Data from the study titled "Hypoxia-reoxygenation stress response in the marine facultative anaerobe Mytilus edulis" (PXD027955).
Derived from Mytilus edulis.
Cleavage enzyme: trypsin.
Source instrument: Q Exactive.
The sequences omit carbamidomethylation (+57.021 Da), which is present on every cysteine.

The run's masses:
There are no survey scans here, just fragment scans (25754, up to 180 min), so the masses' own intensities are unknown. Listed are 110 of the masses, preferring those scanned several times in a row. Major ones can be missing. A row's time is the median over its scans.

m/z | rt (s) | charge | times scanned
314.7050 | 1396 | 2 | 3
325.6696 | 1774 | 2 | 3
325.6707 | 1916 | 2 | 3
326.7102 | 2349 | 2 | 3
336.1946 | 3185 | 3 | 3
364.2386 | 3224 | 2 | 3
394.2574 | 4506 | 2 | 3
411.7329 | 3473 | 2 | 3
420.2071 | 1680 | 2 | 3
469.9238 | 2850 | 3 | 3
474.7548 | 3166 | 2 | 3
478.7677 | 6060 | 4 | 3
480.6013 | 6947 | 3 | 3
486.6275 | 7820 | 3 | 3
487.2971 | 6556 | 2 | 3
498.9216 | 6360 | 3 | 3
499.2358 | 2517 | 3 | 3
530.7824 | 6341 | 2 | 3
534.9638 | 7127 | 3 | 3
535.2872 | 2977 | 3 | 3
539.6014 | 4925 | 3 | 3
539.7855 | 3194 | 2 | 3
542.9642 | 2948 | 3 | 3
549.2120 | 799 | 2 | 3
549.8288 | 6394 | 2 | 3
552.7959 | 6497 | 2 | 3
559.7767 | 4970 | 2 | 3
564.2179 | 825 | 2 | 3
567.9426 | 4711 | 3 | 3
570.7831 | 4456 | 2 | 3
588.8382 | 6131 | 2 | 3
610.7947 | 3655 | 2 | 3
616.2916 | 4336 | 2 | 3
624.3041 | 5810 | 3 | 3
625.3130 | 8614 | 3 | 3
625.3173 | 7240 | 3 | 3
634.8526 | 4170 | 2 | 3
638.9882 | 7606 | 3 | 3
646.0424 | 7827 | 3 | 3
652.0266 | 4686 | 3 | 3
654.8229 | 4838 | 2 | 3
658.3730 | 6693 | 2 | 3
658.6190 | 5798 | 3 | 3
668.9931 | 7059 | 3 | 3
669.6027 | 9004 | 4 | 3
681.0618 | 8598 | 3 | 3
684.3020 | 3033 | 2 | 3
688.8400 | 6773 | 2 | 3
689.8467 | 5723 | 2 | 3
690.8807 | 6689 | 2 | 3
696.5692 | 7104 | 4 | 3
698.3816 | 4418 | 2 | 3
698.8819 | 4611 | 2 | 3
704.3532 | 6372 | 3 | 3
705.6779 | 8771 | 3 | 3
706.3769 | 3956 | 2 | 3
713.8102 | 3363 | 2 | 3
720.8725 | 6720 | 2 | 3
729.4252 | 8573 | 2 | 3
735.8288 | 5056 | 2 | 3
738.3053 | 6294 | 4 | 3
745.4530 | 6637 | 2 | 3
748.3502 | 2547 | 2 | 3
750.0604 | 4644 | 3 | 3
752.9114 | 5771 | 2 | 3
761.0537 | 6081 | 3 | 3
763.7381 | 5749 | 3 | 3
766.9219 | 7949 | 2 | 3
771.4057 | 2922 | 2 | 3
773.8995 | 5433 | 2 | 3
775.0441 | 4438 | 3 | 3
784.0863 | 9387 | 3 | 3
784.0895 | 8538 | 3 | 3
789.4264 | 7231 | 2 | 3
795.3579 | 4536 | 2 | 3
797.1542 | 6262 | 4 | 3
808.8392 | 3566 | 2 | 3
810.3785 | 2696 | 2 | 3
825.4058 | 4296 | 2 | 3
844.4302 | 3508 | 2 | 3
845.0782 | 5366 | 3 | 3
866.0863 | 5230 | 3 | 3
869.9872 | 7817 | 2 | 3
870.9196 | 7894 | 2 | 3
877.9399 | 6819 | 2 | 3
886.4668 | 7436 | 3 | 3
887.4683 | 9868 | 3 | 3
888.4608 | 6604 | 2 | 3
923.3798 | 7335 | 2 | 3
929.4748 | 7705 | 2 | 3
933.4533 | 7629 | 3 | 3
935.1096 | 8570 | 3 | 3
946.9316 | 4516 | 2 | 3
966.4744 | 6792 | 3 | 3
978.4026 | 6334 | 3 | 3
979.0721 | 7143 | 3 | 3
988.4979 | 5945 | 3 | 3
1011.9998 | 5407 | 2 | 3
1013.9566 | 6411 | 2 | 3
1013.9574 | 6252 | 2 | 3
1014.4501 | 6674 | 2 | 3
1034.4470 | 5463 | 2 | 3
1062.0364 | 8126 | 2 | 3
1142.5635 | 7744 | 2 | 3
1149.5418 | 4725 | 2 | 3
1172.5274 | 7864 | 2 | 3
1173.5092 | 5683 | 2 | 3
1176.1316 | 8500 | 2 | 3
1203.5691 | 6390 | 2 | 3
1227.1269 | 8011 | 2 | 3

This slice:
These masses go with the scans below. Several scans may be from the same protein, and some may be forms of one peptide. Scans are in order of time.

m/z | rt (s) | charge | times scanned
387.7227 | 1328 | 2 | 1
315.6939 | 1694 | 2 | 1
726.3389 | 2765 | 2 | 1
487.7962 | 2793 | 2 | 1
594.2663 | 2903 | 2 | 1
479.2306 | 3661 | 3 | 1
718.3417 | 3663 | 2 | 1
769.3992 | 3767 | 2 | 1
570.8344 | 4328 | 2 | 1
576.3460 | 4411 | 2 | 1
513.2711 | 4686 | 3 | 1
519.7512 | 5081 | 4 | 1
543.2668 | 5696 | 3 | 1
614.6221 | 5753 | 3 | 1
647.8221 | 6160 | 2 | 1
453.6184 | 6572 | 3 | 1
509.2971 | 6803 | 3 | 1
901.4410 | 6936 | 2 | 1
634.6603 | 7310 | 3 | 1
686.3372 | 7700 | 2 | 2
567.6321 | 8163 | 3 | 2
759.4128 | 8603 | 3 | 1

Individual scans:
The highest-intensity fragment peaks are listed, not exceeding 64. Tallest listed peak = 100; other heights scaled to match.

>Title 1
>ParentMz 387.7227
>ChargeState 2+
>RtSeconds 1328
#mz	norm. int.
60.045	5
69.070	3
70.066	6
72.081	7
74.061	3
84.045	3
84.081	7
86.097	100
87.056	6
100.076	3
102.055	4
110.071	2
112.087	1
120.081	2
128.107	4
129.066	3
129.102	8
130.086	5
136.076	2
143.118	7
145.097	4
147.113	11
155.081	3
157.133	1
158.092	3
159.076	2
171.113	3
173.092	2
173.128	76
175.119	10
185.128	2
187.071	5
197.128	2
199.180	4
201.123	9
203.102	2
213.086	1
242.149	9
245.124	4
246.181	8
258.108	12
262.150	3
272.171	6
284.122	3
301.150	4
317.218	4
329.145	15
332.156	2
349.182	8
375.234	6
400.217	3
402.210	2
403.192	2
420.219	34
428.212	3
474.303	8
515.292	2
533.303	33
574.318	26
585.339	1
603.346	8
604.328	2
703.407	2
Labelled peaks: immonium S 60.05, immonium L/I 86.10, immonium R-NH3 112.09, b2 129.07, int. GI-CO 143.12, int. IA-CO 157.13, y1-NH3 158.09, int. AS 159.08, int. GI 171.11, y1 175.12, int. IA 185.13, b3 242.15, y2-NH3 245.12, y2 262.15, y3-NH3 332.16, y3 349.18, y4-H2O 402.21, y4-NH3 403.19, y4 420.22, y5-H2O 515.29, y5 533.30, y7 703.41
Candidate: AGIIASSR [0.90]
From: EEF2 (MEDL_37156, A0A8S3SSX2)

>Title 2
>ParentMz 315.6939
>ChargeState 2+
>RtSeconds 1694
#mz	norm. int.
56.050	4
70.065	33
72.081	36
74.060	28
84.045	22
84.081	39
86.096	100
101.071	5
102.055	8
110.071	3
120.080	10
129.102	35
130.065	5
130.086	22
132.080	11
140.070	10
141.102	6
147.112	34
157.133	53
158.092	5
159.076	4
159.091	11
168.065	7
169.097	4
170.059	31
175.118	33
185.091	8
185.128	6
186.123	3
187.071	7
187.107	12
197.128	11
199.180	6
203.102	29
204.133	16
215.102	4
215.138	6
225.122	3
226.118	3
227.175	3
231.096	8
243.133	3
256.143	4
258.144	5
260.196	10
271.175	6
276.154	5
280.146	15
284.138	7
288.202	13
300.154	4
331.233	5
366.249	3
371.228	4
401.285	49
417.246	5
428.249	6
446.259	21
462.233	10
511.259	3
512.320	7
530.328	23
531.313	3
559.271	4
Labelled peaks: none made
Candidate: no confident match

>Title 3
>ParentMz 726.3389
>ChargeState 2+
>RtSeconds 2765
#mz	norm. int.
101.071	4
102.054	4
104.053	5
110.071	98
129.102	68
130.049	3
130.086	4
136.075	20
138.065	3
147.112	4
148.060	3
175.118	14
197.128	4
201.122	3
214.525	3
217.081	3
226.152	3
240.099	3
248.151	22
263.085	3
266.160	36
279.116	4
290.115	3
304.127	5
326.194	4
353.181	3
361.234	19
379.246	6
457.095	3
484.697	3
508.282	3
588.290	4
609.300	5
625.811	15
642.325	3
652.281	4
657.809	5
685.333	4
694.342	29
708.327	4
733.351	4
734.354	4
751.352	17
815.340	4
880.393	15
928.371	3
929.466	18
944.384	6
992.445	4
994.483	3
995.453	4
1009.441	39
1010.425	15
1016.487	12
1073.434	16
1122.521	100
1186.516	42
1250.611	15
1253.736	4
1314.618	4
Labelled peaks: immonium Q 101.07, immonium E 102.05, immonium M 104.05, immonium H 110.07, immonium Y 136.08, y1 175.12, b2-H2O 248.15, b2 266.16, b3-H2O 361.23, b3 379.25, b4 508.28, y5-CH4SO 588.29, y10-CH4SO²⁺ 625.81, y5 652.28, y10²⁺ 657.81, p-CH4SO²⁺ 694.34, y6-CH4SO 751.35, y6 815.34, y7-CH4SO 880.39, y7 944.38, y8-CH4SO 1009.44, y8 1073.43, y9-CH4SO 1122.52, y9 1186.52, y10-CH4SO 1250.61, y10 1314.62
Candidate: HKLEEYAQM(ox)MR [0.55] / HKLEEYAQMM(ox)R [0.40]
Localization is not certain.
From: UspA domain-containing protein (MEDL_14608, A0A8S3QYF4)

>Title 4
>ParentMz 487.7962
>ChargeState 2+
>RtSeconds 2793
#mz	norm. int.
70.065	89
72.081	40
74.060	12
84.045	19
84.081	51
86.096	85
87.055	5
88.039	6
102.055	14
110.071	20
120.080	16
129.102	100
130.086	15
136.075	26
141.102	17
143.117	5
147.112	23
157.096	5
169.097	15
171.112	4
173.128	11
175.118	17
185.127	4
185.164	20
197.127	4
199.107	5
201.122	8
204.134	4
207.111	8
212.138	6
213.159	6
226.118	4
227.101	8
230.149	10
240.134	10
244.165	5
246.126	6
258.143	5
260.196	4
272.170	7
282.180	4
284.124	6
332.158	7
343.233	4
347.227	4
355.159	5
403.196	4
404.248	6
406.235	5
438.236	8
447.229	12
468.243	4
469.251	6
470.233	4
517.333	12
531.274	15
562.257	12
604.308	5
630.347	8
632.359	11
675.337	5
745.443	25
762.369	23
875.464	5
Labelled peaks: a1 74.06, immonium K-NH3 84.08, immonium L/I 86.10, immonium D 88.04, y1-H2O 129.10, y1-NH3 130.09, y1 147.11, b2-H2O 212.14, b2 230.15, int. IGS-H2O 240.13, int. IGS 258.14, y2 260.20, b3 343.23, y3 347.23, y4 404.25, y5 517.33, y6 632.36, y7 745.44
Candidate: TKIDIGSIK [0.99]
From: Large ribosomal subunit protein eL6 (MEDL_52327, A0A8S3U1X6)

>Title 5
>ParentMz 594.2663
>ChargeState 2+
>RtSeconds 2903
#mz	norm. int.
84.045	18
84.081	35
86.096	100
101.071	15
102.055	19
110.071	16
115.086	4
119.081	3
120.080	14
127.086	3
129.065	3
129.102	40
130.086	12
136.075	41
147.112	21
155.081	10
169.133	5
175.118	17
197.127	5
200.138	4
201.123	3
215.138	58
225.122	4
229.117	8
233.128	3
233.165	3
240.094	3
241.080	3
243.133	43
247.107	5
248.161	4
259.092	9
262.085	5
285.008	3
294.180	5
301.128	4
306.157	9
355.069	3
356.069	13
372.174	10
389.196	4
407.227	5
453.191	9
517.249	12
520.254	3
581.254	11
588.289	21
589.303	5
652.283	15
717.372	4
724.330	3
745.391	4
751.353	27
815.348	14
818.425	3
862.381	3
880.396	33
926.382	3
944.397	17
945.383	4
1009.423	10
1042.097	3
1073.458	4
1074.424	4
Labelled peaks: immonium E-H2O 84.05, immonium L/I 86.10, immonium Q 101.07, immonium E 102.06, immonium Y 136.08, y1 175.12, a2 215.14, b2-H2O 225.12, int. EE-H2O 241.08, b2 243.13, int. EE 259.09, y2 306.16, b3 372.17, y3-CH4SO 389.20, y3 453.19, y4-CH4SO 517.25, y4 581.25, y5-CH4SO 588.29, y5 652.28, y6-CH4SO 751.35, y6 815.35, y7-CH4SO 880.40, y7-H2O 926.38, y7 944.40
Candidate: LEEYAQM(ox)MR via the M+1 peak [0.95]
From: UspA domain-containing protein (MEDL_14608, A0A8S3QYF4)

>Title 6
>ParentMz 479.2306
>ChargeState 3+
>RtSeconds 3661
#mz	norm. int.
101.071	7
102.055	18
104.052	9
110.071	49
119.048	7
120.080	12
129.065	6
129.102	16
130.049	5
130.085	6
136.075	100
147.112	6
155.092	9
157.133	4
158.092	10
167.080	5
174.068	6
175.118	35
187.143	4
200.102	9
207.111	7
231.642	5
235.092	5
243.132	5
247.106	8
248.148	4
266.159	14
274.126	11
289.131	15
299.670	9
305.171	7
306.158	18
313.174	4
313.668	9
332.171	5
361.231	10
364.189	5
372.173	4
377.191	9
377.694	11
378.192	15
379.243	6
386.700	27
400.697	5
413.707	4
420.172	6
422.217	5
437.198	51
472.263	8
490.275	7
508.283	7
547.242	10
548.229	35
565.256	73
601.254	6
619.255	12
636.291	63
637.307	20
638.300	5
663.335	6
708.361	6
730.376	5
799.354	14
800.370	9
Labelled peaks: immonium Q 101.07, immonium E 102.06, immonium M 104.05, immonium H 110.07, immonium Y 136.08, y1-NH3 158.09, y1 175.12, int. AQ 200.10, int. LE 243.13, b2-H2O 248.15, b2 266.16, y2-NH3 289.13, y2 306.16, b3-H2O 361.23, int. LEE 372.17, b3 379.24, b6²⁺ 400.70, y3-NH3 420.17, y3 437.20, b4-H2O 490.28, b4 508.28, y4-H2O 547.24, y4-NH3 548.23, y4 565.26, y5 636.29, y6 799.35
Candidate: HKLEEYAQMMR [0.99]
From: UspA domain-containing protein (MEDL_14608, A0A8S3QYF4)

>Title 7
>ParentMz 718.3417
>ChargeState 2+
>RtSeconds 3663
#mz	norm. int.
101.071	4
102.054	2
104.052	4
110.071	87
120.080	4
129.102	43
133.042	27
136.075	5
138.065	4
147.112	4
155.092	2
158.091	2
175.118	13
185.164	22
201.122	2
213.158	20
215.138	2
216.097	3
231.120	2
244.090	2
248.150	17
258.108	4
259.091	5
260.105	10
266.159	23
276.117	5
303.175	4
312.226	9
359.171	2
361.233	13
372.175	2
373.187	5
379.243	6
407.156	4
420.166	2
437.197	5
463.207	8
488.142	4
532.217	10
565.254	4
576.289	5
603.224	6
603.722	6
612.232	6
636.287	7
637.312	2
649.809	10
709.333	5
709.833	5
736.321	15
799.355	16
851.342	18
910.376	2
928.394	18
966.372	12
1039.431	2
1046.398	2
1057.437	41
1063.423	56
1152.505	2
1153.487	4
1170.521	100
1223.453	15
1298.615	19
Same neutral mass as scan 6, in a different charge state and at about the same time. Shared peaks include that scan's b2, b3, y1, y3, y4, y5 and y6.
Labelled peaks: immonium Q 101.07, immonium E 102.05, immonium M 104.05, immonium H 110.07, immonium Y 136.08, y1-NH3 158.09, y1 175.12, b2-H2O 248.15, int. EE 259.09, int. QM 260.11, b2 266.16, b3-H2O 361.23, int. LEE 372.18, b3 379.24, y3-NH3 420.17, y3 437.20, y4 565.25, y5 636.29, y10²⁺ 649.81, p-H2O²⁺ 709.33, p-NH3²⁺ 709.83, y6 799.36, y7-H2O 910.38, y7 928.39, y8-H2O 1039.43, y8 1057.44, y9-H2O 1152.51, y9-NH3 1153.49, y9 1170.52, y10 1298.62
Candidate: HKLEEYAQMMR [0.99]
From: UspA domain-containing protein (MEDL_14608, A0A8S3QYF4)

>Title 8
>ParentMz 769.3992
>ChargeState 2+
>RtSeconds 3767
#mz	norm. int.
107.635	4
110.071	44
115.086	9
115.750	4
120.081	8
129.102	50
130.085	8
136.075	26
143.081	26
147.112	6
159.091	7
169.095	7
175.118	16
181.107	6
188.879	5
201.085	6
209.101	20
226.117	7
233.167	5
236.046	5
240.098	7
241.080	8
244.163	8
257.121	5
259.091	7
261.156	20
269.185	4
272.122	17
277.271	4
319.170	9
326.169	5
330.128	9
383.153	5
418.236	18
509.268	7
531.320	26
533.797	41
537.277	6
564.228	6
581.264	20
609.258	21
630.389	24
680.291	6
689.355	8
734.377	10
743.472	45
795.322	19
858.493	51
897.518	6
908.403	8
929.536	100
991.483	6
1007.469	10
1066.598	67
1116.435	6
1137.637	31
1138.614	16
Labelled peaks: immonium H 110.07, a2 115.09, b2 143.08, y1 175.12, int. AH-CO 181.11, int. AE 201.09, int. AH 209.10, int. EE-H2O 241.08, int. EE 259.09, b3 272.12, y3 319.17, int. AEE 330.13, b4-H2O 383.15, y4 418.24, y5 531.32, y10²⁺ 533.80, a6 581.26, b6 609.26, y6 630.39, b7 680.29, y13-H2O²⁺ 689.36, y7 743.47, b8 795.32, y8 858.49, b9 908.40, y9 929.54, b10 1007.47, y10 1066.60, y11 1137.64
Candidate: AAEEAHADLVIVGSR [0.99]
From: UspA domain-containing protein (MEDL_14608, A0A8S3QYF4)

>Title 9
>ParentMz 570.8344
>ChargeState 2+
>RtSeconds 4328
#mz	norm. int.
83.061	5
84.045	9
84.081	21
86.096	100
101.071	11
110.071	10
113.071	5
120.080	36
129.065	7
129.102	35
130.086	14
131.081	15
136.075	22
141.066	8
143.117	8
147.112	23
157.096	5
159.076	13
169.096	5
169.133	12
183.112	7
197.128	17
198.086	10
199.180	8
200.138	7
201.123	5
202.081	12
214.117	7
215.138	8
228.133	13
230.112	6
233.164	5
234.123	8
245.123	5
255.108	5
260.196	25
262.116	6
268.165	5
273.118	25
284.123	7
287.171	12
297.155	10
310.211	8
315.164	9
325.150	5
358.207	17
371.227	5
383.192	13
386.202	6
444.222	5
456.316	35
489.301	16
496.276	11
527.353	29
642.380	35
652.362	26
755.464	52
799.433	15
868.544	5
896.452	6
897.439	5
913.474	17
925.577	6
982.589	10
Labelled peaks: immonium K-NH3 84.08, immonium L/I 86.10, y1-H2O 129.10, y1-NH3 130.09, a2 131.08, b2-H2O 141.07, y1 147.11, b2 159.08, int. AP 169.10, int. PV-CO 169.13, int. PV 197.13, b3-H2O 198.09, int. SGG 202.08, a4 245.12, b4-H2O 255.11, y2 260.20, int. APV 268.17, b4 273.12, int. DAP 284.12, int. PVI 310.21, int. SGGI 315.16, a5 358.21, int. DAPV 383.19, b5 386.20, y4 456.32, y5 527.35, y6 642.38, y7 755.46, y8 868.54, y10 982.59
Candidate: ASGGIIDAPVIK [0.99]
From: Eukaryotic translation initiation factor 5 (MEDL_11671, A0A8S3QMP5)
Probably mixed in: AGVNFYTQLK [z=2] - b2 129.07, b3 228.13, y4 489.30, y5 652.36, y6 799.43, y7 913.47

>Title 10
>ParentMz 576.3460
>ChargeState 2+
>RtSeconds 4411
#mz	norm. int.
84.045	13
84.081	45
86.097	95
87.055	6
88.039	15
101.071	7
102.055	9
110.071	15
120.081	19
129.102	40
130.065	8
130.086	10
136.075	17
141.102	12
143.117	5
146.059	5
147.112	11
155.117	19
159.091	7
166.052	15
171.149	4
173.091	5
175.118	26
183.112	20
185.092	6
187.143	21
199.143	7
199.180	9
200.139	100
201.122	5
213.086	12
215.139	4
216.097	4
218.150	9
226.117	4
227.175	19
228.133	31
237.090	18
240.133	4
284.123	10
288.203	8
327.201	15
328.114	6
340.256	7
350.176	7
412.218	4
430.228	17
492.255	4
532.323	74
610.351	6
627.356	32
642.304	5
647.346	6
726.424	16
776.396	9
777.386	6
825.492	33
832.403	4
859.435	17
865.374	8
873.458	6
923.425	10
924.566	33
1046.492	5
Labelled peaks: immonium Q-NH3 84.05, immonium L/I 86.10, a1 87.06, immonium Q 101.07, y1 175.12, a2 200.14, b2 228.13, b3 327.20, y5 627.36, y6 726.42, y7 825.49, y8 924.57
Candidate: NIVVVPNIQR [0.98]
From: Flavin-containing monooxygenase (MEDL_51277, A0A8S3UDA5)
Probably mixed in: NIM(ox)EDPFIR [z=2] - y2 288.20, y4 532.32, y5 647.35, y6 776.40, y7 923.43

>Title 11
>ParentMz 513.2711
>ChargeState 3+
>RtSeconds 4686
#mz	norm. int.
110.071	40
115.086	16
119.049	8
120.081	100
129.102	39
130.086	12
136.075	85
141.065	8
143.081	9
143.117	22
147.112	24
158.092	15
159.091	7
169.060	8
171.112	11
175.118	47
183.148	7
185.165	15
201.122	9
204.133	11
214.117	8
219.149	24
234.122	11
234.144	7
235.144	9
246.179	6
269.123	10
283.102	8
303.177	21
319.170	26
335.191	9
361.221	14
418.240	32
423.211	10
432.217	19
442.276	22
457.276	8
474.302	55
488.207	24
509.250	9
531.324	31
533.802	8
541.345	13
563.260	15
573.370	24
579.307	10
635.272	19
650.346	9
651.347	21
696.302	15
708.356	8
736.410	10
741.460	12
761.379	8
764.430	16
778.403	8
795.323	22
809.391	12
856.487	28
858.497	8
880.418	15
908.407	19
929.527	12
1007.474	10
The same neutral mass as scan 8, at another charge, but 15 min later. Shared peaks include scan 8's b10, y1, y3, y4, y5, y8, y9 and y10²⁺.
Labelled peaks: immonium H 110.07, a2 115.09, b2 143.08, y1-NH3 158.09, y1 175.12, y3 319.17, y4 418.24, y5 531.32, y10²⁺ 533.80, b8 795.32, y8 858.50, a9 880.42, b9 908.41, y9 929.53, b10 1007.47
Candidate: AAEEAHADLVIVGSR [0.99]
From: UspA domain-containing protein (MEDL_14608, A0A8S3QYF4)
Probably mixed in: AVDSLVPIGR [z=2] - b2 171.11, y4 442.28, y5 541.35, y7 741.46, y8 856.49

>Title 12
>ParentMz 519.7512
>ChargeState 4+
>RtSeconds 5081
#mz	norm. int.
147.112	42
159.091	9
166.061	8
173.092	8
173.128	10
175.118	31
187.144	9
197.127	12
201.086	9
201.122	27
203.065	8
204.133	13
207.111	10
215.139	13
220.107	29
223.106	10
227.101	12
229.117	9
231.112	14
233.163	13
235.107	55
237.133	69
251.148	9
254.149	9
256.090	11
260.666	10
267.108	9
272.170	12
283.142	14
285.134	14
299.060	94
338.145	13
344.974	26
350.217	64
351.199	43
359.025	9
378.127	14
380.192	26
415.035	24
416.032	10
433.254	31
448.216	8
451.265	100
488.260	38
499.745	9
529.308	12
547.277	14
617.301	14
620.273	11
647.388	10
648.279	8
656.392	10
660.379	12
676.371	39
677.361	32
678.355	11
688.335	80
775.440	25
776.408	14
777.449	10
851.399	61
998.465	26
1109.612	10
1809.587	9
Labelled peaks: y1 147.11, int. AE-CO 173.09, int. LT-CO 187.14, int. LT-H2O 197.13, int. AE 201.09, int. SD 203.07, y2 204.13, int. YA-CO 207.11, int. LT 215.14, int. PE 227.10, int. YA 235.11, b2 237.13, int. HL 251.15, int. EH 267.11, int. HF 285.13, int. AEH 338.15, b3 350.22, y3 351.20, b4-H2O 433.25, b4 451.27, y4 488.26, y5 617.30, b6 677.36, y6 688.34, y7 851.40, y8 998.47
Candidate: VHLTPEQASDFYAEHFGK [0.99]
From: Nucleoside diphosphate kinase homolog 5 (MEDL_7101, A0A8S3Q626)

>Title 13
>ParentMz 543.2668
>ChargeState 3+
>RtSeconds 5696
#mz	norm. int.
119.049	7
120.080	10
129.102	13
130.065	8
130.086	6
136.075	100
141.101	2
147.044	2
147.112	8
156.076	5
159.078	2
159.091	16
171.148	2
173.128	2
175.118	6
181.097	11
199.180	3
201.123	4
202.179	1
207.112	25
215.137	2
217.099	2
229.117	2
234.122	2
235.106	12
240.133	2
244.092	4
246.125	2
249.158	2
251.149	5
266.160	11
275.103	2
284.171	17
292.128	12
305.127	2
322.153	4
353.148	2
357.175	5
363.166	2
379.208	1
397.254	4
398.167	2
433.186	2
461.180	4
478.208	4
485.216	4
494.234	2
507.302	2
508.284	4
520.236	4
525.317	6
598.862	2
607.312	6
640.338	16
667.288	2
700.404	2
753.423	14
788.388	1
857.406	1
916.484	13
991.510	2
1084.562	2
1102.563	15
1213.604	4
Labelled peaks: y1-H2O 129.10, y1-NH3 130.09, immonium Y 136.08, y1 147.11, immonium W 159.09, int. LD-CO 201.12, a2 207.11, b2-H2O 217.10, int. LD 229.12, b2 235.11, int. DQ 244.09, int. IH 251.15, y2-H2O 266.16, y2 284.17, int. YQ 292.13, int. LDQ 357.18, int. AYQ 363.17, int. QIH 379.21, y3 397.25, b3 398.17, int. YQW 478.21, int. DQIH 494.23, y4-H2O 507.30, y4-NH3 508.28, int. YLDQ 520.24, y4 525.32, y5 640.34, y6 753.42, y7 916.48, y8-H2O 1084.56, y8 1102.56, y9-NH3 1213.60
Candidate: YAYQWYLDQIHK [0.99]
From: UspA domain-containing protein (MEDL_14608, A0A8S3QYF4)

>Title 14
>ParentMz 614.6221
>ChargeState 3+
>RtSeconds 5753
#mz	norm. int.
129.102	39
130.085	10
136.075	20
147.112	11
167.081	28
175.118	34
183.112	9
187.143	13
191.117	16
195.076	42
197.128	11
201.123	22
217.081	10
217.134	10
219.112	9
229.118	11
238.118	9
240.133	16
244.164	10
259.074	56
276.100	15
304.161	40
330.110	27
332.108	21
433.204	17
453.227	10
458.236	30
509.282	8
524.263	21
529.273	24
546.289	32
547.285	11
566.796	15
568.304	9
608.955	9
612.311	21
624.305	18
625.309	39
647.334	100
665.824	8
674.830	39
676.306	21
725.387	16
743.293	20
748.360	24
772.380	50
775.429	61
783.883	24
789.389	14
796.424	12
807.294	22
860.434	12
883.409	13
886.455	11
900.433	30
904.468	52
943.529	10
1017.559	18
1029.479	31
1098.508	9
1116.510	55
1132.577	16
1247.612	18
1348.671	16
Labelled peaks: y1 175.12, int. AF-CO 191.12, int. DL-CO 201.12, int. TD 217.08, int. AF 219.11, int. DL 229.12, b2-NH3 259.07, b2 276.10, y2 304.16, b3-NH3 330.11, int. TDD 332.11, y3 433.20, y8²⁺ 509.28, y4 546.29, y9²⁺ 566.80, p-NH3³⁺ 608.96, y10²⁺ 624.31, y5 647.33, y11-H2O²⁺ 665.82, y11²⁺ 674.83, y12²⁺ 748.36, y6 775.43, y13²⁺ 783.88, b7-H2O 807.29, y7-H2O 886.46, y7 904.47, y8 1017.56, y9 1132.58, y10 1247.61, y11 1348.67
Candidate: QM(ox)AFTDDLEKTIEER [0.99]
From: Eukaryotic translation initiation factor 5 (MEDL_11671, A0A8S3QMP5)

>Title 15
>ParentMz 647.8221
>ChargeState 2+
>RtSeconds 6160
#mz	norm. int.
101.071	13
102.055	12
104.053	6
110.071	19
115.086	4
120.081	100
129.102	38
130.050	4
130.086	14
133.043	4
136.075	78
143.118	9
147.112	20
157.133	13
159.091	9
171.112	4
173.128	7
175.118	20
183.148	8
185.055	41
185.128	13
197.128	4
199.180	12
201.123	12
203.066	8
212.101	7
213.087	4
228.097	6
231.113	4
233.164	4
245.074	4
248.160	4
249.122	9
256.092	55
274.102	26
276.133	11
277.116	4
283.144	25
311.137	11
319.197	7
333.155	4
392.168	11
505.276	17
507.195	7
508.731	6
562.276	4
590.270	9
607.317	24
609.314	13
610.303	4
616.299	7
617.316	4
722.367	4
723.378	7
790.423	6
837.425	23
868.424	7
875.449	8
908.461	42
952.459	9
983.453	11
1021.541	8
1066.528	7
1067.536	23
Labelled peaks: immonium Q 101.07, immonium F 120.08, y1-H2O 129.10, y1-NH3 130.09, y1 147.11, int. AI-CO 157.13, immonium W 159.09, b2-H2O 185.06, int. AI 185.13, b2 203.07, y2 248.16, b3-H2O 256.09, b3 274.10, int. FQ 276.13, y3 319.20, int. GFQ 333.16, y4 505.28, y7 837.43, y8 908.46, y9 1021.54
Candidate: DSAIAGFQWATK [0.99]
From: EEF2 (MEDL_37156, A0A8S3SSX2)

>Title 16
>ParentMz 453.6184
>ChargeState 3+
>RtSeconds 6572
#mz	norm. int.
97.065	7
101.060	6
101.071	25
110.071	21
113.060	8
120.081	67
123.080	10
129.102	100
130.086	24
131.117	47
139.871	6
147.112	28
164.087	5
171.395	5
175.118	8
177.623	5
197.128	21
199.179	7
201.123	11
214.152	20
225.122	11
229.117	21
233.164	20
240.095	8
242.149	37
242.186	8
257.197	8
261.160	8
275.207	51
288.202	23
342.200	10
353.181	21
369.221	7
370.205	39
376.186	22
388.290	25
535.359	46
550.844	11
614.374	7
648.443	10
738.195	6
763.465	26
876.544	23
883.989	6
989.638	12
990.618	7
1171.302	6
Labelled peaks: immonium Q 101.07, immonium F 120.08, y1-H2O 129.10, y1-NH3 130.09, y1 147.11, int. LD-CO 201.12, a2 214.15, b2-NH3 225.12, int. LD 229.12, int. IF-CO 233.16, b2 242.15, int. IK 242.19, y2-H2O 257.20, int. IF 261.16, y2 275.21, int. LLD 342.20, b3-NH3 353.18, b3 370.21, int. DIF 376.19, y3 388.29, y4 535.36, y9-NH3²⁺ 550.84, y10-H2O²⁺ 614.37, y5 648.44, y6 763.47, y7 876.54, y8 989.64
Candidate: LQQLLDIFIKK [0.99]
From: Eukaryotic translation initiation factor 5 (MEDL_11671, A0A8S3QMP5)

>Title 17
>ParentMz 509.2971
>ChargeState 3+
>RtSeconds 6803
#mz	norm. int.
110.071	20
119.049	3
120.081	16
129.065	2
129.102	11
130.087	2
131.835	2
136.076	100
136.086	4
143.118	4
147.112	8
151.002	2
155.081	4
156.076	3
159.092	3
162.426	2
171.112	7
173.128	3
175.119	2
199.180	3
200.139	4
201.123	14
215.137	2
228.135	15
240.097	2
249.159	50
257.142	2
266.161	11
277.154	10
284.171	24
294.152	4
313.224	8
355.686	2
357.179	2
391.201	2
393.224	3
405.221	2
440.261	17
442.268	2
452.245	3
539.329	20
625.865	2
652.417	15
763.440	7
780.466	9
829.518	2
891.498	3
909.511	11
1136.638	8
Labelled peaks: immonium H 110.07, y1-H2O 129.10, y1-NH3 130.09, immonium Y 136.08, int. LG-CO 143.12, y1 147.11, int. LG 171.11, int. LGG 228.14, a2 249.16, y2-H2O 266.16, b2 277.15, y2 284.17, int. VGVH 393.22, y4 440.26, y5 539.33, y6 652.42, y7-NH3 763.44, y7 780.47, y8-H2O 891.50, y8 909.51, y11 1136.64
Candidate: YLLGGLEQLVGVHK [0.99]
From: Eukaryotic translation initiation factor 5 (MEDL_11671, A0A8S3QMP5)

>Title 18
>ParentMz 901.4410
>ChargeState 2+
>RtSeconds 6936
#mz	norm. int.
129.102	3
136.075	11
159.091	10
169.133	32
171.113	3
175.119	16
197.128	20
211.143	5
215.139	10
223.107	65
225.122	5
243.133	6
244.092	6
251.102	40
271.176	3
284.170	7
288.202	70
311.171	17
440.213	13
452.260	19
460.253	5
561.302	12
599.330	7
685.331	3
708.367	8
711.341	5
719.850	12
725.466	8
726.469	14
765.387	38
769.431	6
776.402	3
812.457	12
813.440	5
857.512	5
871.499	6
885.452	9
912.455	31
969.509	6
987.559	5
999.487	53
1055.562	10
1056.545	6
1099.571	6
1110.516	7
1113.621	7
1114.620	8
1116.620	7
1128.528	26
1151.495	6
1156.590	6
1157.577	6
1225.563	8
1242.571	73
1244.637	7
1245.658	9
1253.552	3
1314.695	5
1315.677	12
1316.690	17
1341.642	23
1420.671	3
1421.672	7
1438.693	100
Labelled peaks: immonium Y 136.08, int. PV-CO 169.13, y1 175.12, int. PV 197.13, int. LP 211.14, a2 223.11, int. NE 244.09, b2 251.10, y2-NH3 271.18, y2 288.20, int. PVN 311.17, int. PVNE 440.21, y4 460.25, y5 561.30, y6 708.37, y13-NH3²⁺ 711.34, y13²⁺ 719.85, y7 765.39, y8 912.46, y9 999.49, y10-H2O 1110.52, y10 1128.53, y11 1242.57, y12 1341.64, y13-H2O 1420.67, y13-NH3 1421.67, y13 1438.69
Candidate: SYLPVNESFGFTGDLR [0.99]
From: a variant or close relative of EEF2 (MEDL_37156, A0A8S3SSX2)

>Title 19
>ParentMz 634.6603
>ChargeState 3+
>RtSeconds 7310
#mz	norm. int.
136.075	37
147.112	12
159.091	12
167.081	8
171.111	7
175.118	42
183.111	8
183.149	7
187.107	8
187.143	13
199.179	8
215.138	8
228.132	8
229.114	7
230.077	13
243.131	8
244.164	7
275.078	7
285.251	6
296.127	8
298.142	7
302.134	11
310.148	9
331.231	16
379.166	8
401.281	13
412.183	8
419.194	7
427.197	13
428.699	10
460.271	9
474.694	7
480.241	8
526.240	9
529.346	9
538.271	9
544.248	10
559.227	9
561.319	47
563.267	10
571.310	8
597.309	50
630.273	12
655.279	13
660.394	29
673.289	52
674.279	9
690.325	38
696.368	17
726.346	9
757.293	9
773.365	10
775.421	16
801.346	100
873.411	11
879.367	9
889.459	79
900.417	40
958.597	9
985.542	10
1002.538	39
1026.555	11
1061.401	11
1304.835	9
Labelled peaks: y1 147.11, int. QV 228.13, int. ND 230.08, int. TEA 302.13, b3 310.15, y3 331.23, b4-H2O 379.17, y4 460.27, b5-H2O 526.24, b5 544.25, y5 561.32, b6-H2O 655.28, y6 660.39, b6 673.29, y7 775.42, b7 801.35, y8 889.46, b8 900.42, y9 1002.54
Candidate: TAHSFEQVLNDVTEAIK [0.99]
From: non-specific serine/threonine protein kinase (MEDL_22168, A0A8S3RNK1)

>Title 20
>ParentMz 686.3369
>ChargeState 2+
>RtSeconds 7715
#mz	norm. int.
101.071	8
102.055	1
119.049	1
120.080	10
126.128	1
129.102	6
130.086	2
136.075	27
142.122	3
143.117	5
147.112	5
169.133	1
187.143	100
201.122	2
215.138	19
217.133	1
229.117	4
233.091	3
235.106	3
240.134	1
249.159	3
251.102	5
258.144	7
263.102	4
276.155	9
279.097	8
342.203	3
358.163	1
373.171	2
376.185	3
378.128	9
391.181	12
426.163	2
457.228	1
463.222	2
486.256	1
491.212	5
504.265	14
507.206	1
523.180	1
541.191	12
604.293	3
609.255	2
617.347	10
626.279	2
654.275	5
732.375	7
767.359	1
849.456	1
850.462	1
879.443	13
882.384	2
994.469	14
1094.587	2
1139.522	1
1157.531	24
Labelled peaks: immonium E 102.06, immonium F 120.08, y1-H2O 129.10, y1-NH3 130.09, immonium Y 136.08, y1 147.11, a2 187.14, int. DI-CO 201.12, b2 215.14, int. DI 229.12, int. DF-CO 235.11, int. YD-CO 251.10, y2-H2O 258.14, int. DF 263.10, y2 276.16, int. YD 279.10, int. DIL 342.20, int. LDE 358.16, y3-H2O 373.17, int. FDI 376.19, int. DFD 378.13, y3 391.18, int. YDF 426.16, int. DILD 457.23, y4-H2O 486.26, int. DFDI 491.21, y4 504.27, int. YDFD 541.19, y5 617.35, y6 732.38, y7 879.44, y8 994.47, y9-H2O 1139.52, y9 1157.53
Candidate: TLYDFDILDEK [0.99]
From: Eukaryotic translation initiation factor 5 (MEDL_11671, A0A8S3QMP5)

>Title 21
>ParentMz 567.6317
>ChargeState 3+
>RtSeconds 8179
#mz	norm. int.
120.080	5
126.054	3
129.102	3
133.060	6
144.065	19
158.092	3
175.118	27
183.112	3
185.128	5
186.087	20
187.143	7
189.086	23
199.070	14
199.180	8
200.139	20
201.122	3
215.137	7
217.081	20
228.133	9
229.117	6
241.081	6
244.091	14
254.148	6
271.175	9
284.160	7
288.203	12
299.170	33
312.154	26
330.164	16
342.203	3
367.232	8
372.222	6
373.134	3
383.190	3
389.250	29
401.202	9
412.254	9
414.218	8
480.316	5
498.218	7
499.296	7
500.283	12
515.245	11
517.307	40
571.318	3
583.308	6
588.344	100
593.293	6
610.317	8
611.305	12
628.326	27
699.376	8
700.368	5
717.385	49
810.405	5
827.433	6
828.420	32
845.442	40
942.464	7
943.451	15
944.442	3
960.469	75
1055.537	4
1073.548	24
Labelled peaks: y1-NH3 158.09, y1 175.12, int. LA 185.13, int. AN 186.09, int. TL-CO 187.14, a2 189.09, b2-H2O 199.07, int. NL-CO 200.14, int. LD-CO 201.12, int. TL 215.14, b2 217.08, int. NL 228.13, int. LD 229.12, int. DQ 244.09, y2-NH3 271.18, y2 288.20, int. LAN 299.17, b3-H2O 312.15, b3 330.16, int. LLD 342.20, y3-NH3 372.22, int. DQE 373.13, b4-H2O 383.19, y3 389.25, b4 401.20, int. LANL 412.25, y7-H2O²⁺ 414.22, b5-NH3 498.22, y4-H2O 499.30, y4-NH3 500.28, b5 515.25, y4 517.31, y5-NH3 571.32, y5 588.34, b6-H2O 610.32, b6-NH3 611.31, b6 628.33, y6-H2O 699.38, y6 717.39, y7-H2O 827.43, y7-NH3 828.42, y7 845.44, y8-H2O 942.46, y8-NH3 943.45, y8 960.47, y9-H2O 1055.54, y9 1073.55
Candidate: DTLANLLDQEAQTLR [0.99]
From: UspA domain-containing protein (MEDL_14608, A0A8S3QYF4)

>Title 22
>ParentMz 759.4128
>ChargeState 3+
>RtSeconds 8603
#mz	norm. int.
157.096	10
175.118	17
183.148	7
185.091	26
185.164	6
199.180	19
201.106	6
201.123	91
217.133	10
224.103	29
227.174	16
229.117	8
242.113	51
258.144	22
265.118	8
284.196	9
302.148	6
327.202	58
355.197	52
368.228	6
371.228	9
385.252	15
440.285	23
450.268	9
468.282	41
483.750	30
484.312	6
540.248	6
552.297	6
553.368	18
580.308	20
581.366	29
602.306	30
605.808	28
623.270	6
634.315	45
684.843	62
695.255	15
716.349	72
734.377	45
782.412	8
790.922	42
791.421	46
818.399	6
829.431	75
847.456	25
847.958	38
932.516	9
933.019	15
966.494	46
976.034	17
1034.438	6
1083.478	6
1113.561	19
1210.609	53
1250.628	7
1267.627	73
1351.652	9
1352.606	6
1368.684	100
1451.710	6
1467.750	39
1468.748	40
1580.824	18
Labelled peaks: int. PS-CO 157.10, y1 175.12, int. PS 185.09, int. LL-CO 199.18, a2 201.12, int. PSG-H2O 224.10, int. LL 227.17, b2 229.12, int. PSG 242.11, int. SGL 258.14, int. GLL 284.20, int. GPF 302.15, int. LPSG 355.20, y3-NH3 368.23, int. SGLL 371.23, y3 385.25, int. PSGLL 468.28, y8²⁺ 483.75, int. PSGLLL 581.37, y5 602.31, y10²⁺ 605.81, y11²⁺ 634.32, y12²⁺ 684.84, y6 716.35, y13²⁺ 734.38, y14-NH3²⁺ 782.41, y14²⁺ 790.92, y14²⁺+i 791.42, y7 829.43, y15²⁺ 847.46, y15²⁺+i 847.96, y17²⁺ 932.52, y17²⁺+i 933.02, y8 966.49, y18²⁺ 976.03, y9 1113.56, y10 1210.61, y11 1267.63, y12-NH3 1351.65, y12 1368.68, y13 1467.75, y13+i 1468.75, y14 1580.82
Candidate: DLPSGLLLVTGPFHLNGCPLR [0.99]
From: Large ribosomal subunit protein eL6 (MEDL_52327, A0A8S3U1X6)

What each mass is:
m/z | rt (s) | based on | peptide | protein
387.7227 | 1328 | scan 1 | AGIIASSR | EEF2 (A0A8S3SSX2)
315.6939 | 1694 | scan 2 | unknown | -
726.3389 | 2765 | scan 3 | HKLEEYAQM(ox)MR (site uncertain) | UspA domain-containing protein (A0A8S3QYF4)
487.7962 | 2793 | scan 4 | TKIDIGSIK | Large ribosomal subunit protein eL6 (A0A8S3U1X6)
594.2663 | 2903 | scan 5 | LEEYAQM(ox)MR via the M+1 peak | UspA domain-containing protein (A0A8S3QYF4)
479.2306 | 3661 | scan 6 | HKLEEYAQMMR | UspA domain-containing protein (A0A8S3QYF4)
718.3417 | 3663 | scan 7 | HKLEEYAQMMR | UspA domain-containing protein (A0A8S3QYF4)
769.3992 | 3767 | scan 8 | AAEEAHADLVIVGSR | UspA domain-containing protein (A0A8S3QYF4)
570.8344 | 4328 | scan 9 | ASGGIIDAPVIK | Eukaryotic translation initiation factor 5 (A0A8S3QMP5)
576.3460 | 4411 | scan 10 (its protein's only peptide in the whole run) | NIVVVPNIQR | Flavin-containing monooxygenase (A0A8S3UDA5) (rests on one peptide)
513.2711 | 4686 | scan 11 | AAEEAHADLVIVGSR | UspA domain-containing protein (A0A8S3QYF4)
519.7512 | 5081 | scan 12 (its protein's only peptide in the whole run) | VHLTPEQASDFYAEHFGK | Nucleoside diphosphate kinase homolog 5 (A0A8S3Q626) (rests on one peptide)
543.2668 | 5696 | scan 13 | YAYQWYLDQIHK | UspA domain-containing protein (A0A8S3QYF4)
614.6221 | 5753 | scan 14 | QM(ox)AFTDDLEKTIEER | Eukaryotic translation initiation factor 5 (A0A8S3QMP5)
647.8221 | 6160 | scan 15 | DSAIAGFQWATK | EEF2 (A0A8S3SSX2)
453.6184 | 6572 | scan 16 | LQQLLDIFIKK | Eukaryotic translation initiation factor 5 (A0A8S3QMP5)
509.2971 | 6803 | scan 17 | YLLGGLEQLVGVHK | Eukaryotic translation initiation factor 5 (A0A8S3QMP5)
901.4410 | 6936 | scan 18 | SYLPVNESFGFTGDLR | a variant or close relative of EEF2 (A0A8S3SSX2)
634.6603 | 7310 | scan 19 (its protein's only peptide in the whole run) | TAHSFEQVLNDVTEAIK | non-specific serine/threonine protein kinase (A0A8S3RNK1) (rests on one peptide)
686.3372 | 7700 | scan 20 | TLYDFDILDEK | Eukaryotic translation initiation factor 5 (A0A8S3QMP5)
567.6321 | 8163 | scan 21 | DTLANLLDQEAQTLR | UspA domain-containing protein (A0A8S3QYF4)
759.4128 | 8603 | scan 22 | DLPSGLLLVTGPFHLNGCPLR | Large ribosomal subunit protein eL6 (A0A8S3U1X6)

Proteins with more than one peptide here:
- Scans 1, 15 and 18: 3 peptides of EEF2 (MEDL_37156, A0A8S3SSX2) or of its close relatives.
- Scans 3, 5, 6, 7, 8, 11, 13 and 21: 5 peptides of UspA domain-containing protein (MEDL_14608, A0A8S3QYF4). These scans cover residues 24-35, 67-92 and 115-129 of its 179 residues.
- Scans 4 and 22: 2 peptides of Large ribosomal subunit protein eL6 (MEDL_52327, A0A8S3U1X6). These scans cover residues 86-106 and 118-126 of its 210 residues.
- Scans 9, 14, 16, 17 and 20: 5 peptides of Eukaryotic translation initiation factor 5 (MEDL_11671, A0A8S3QMP5). These scans cover residues 89-99, 196-207, 239-253, 328-341 and 354-364 of its 440 residues.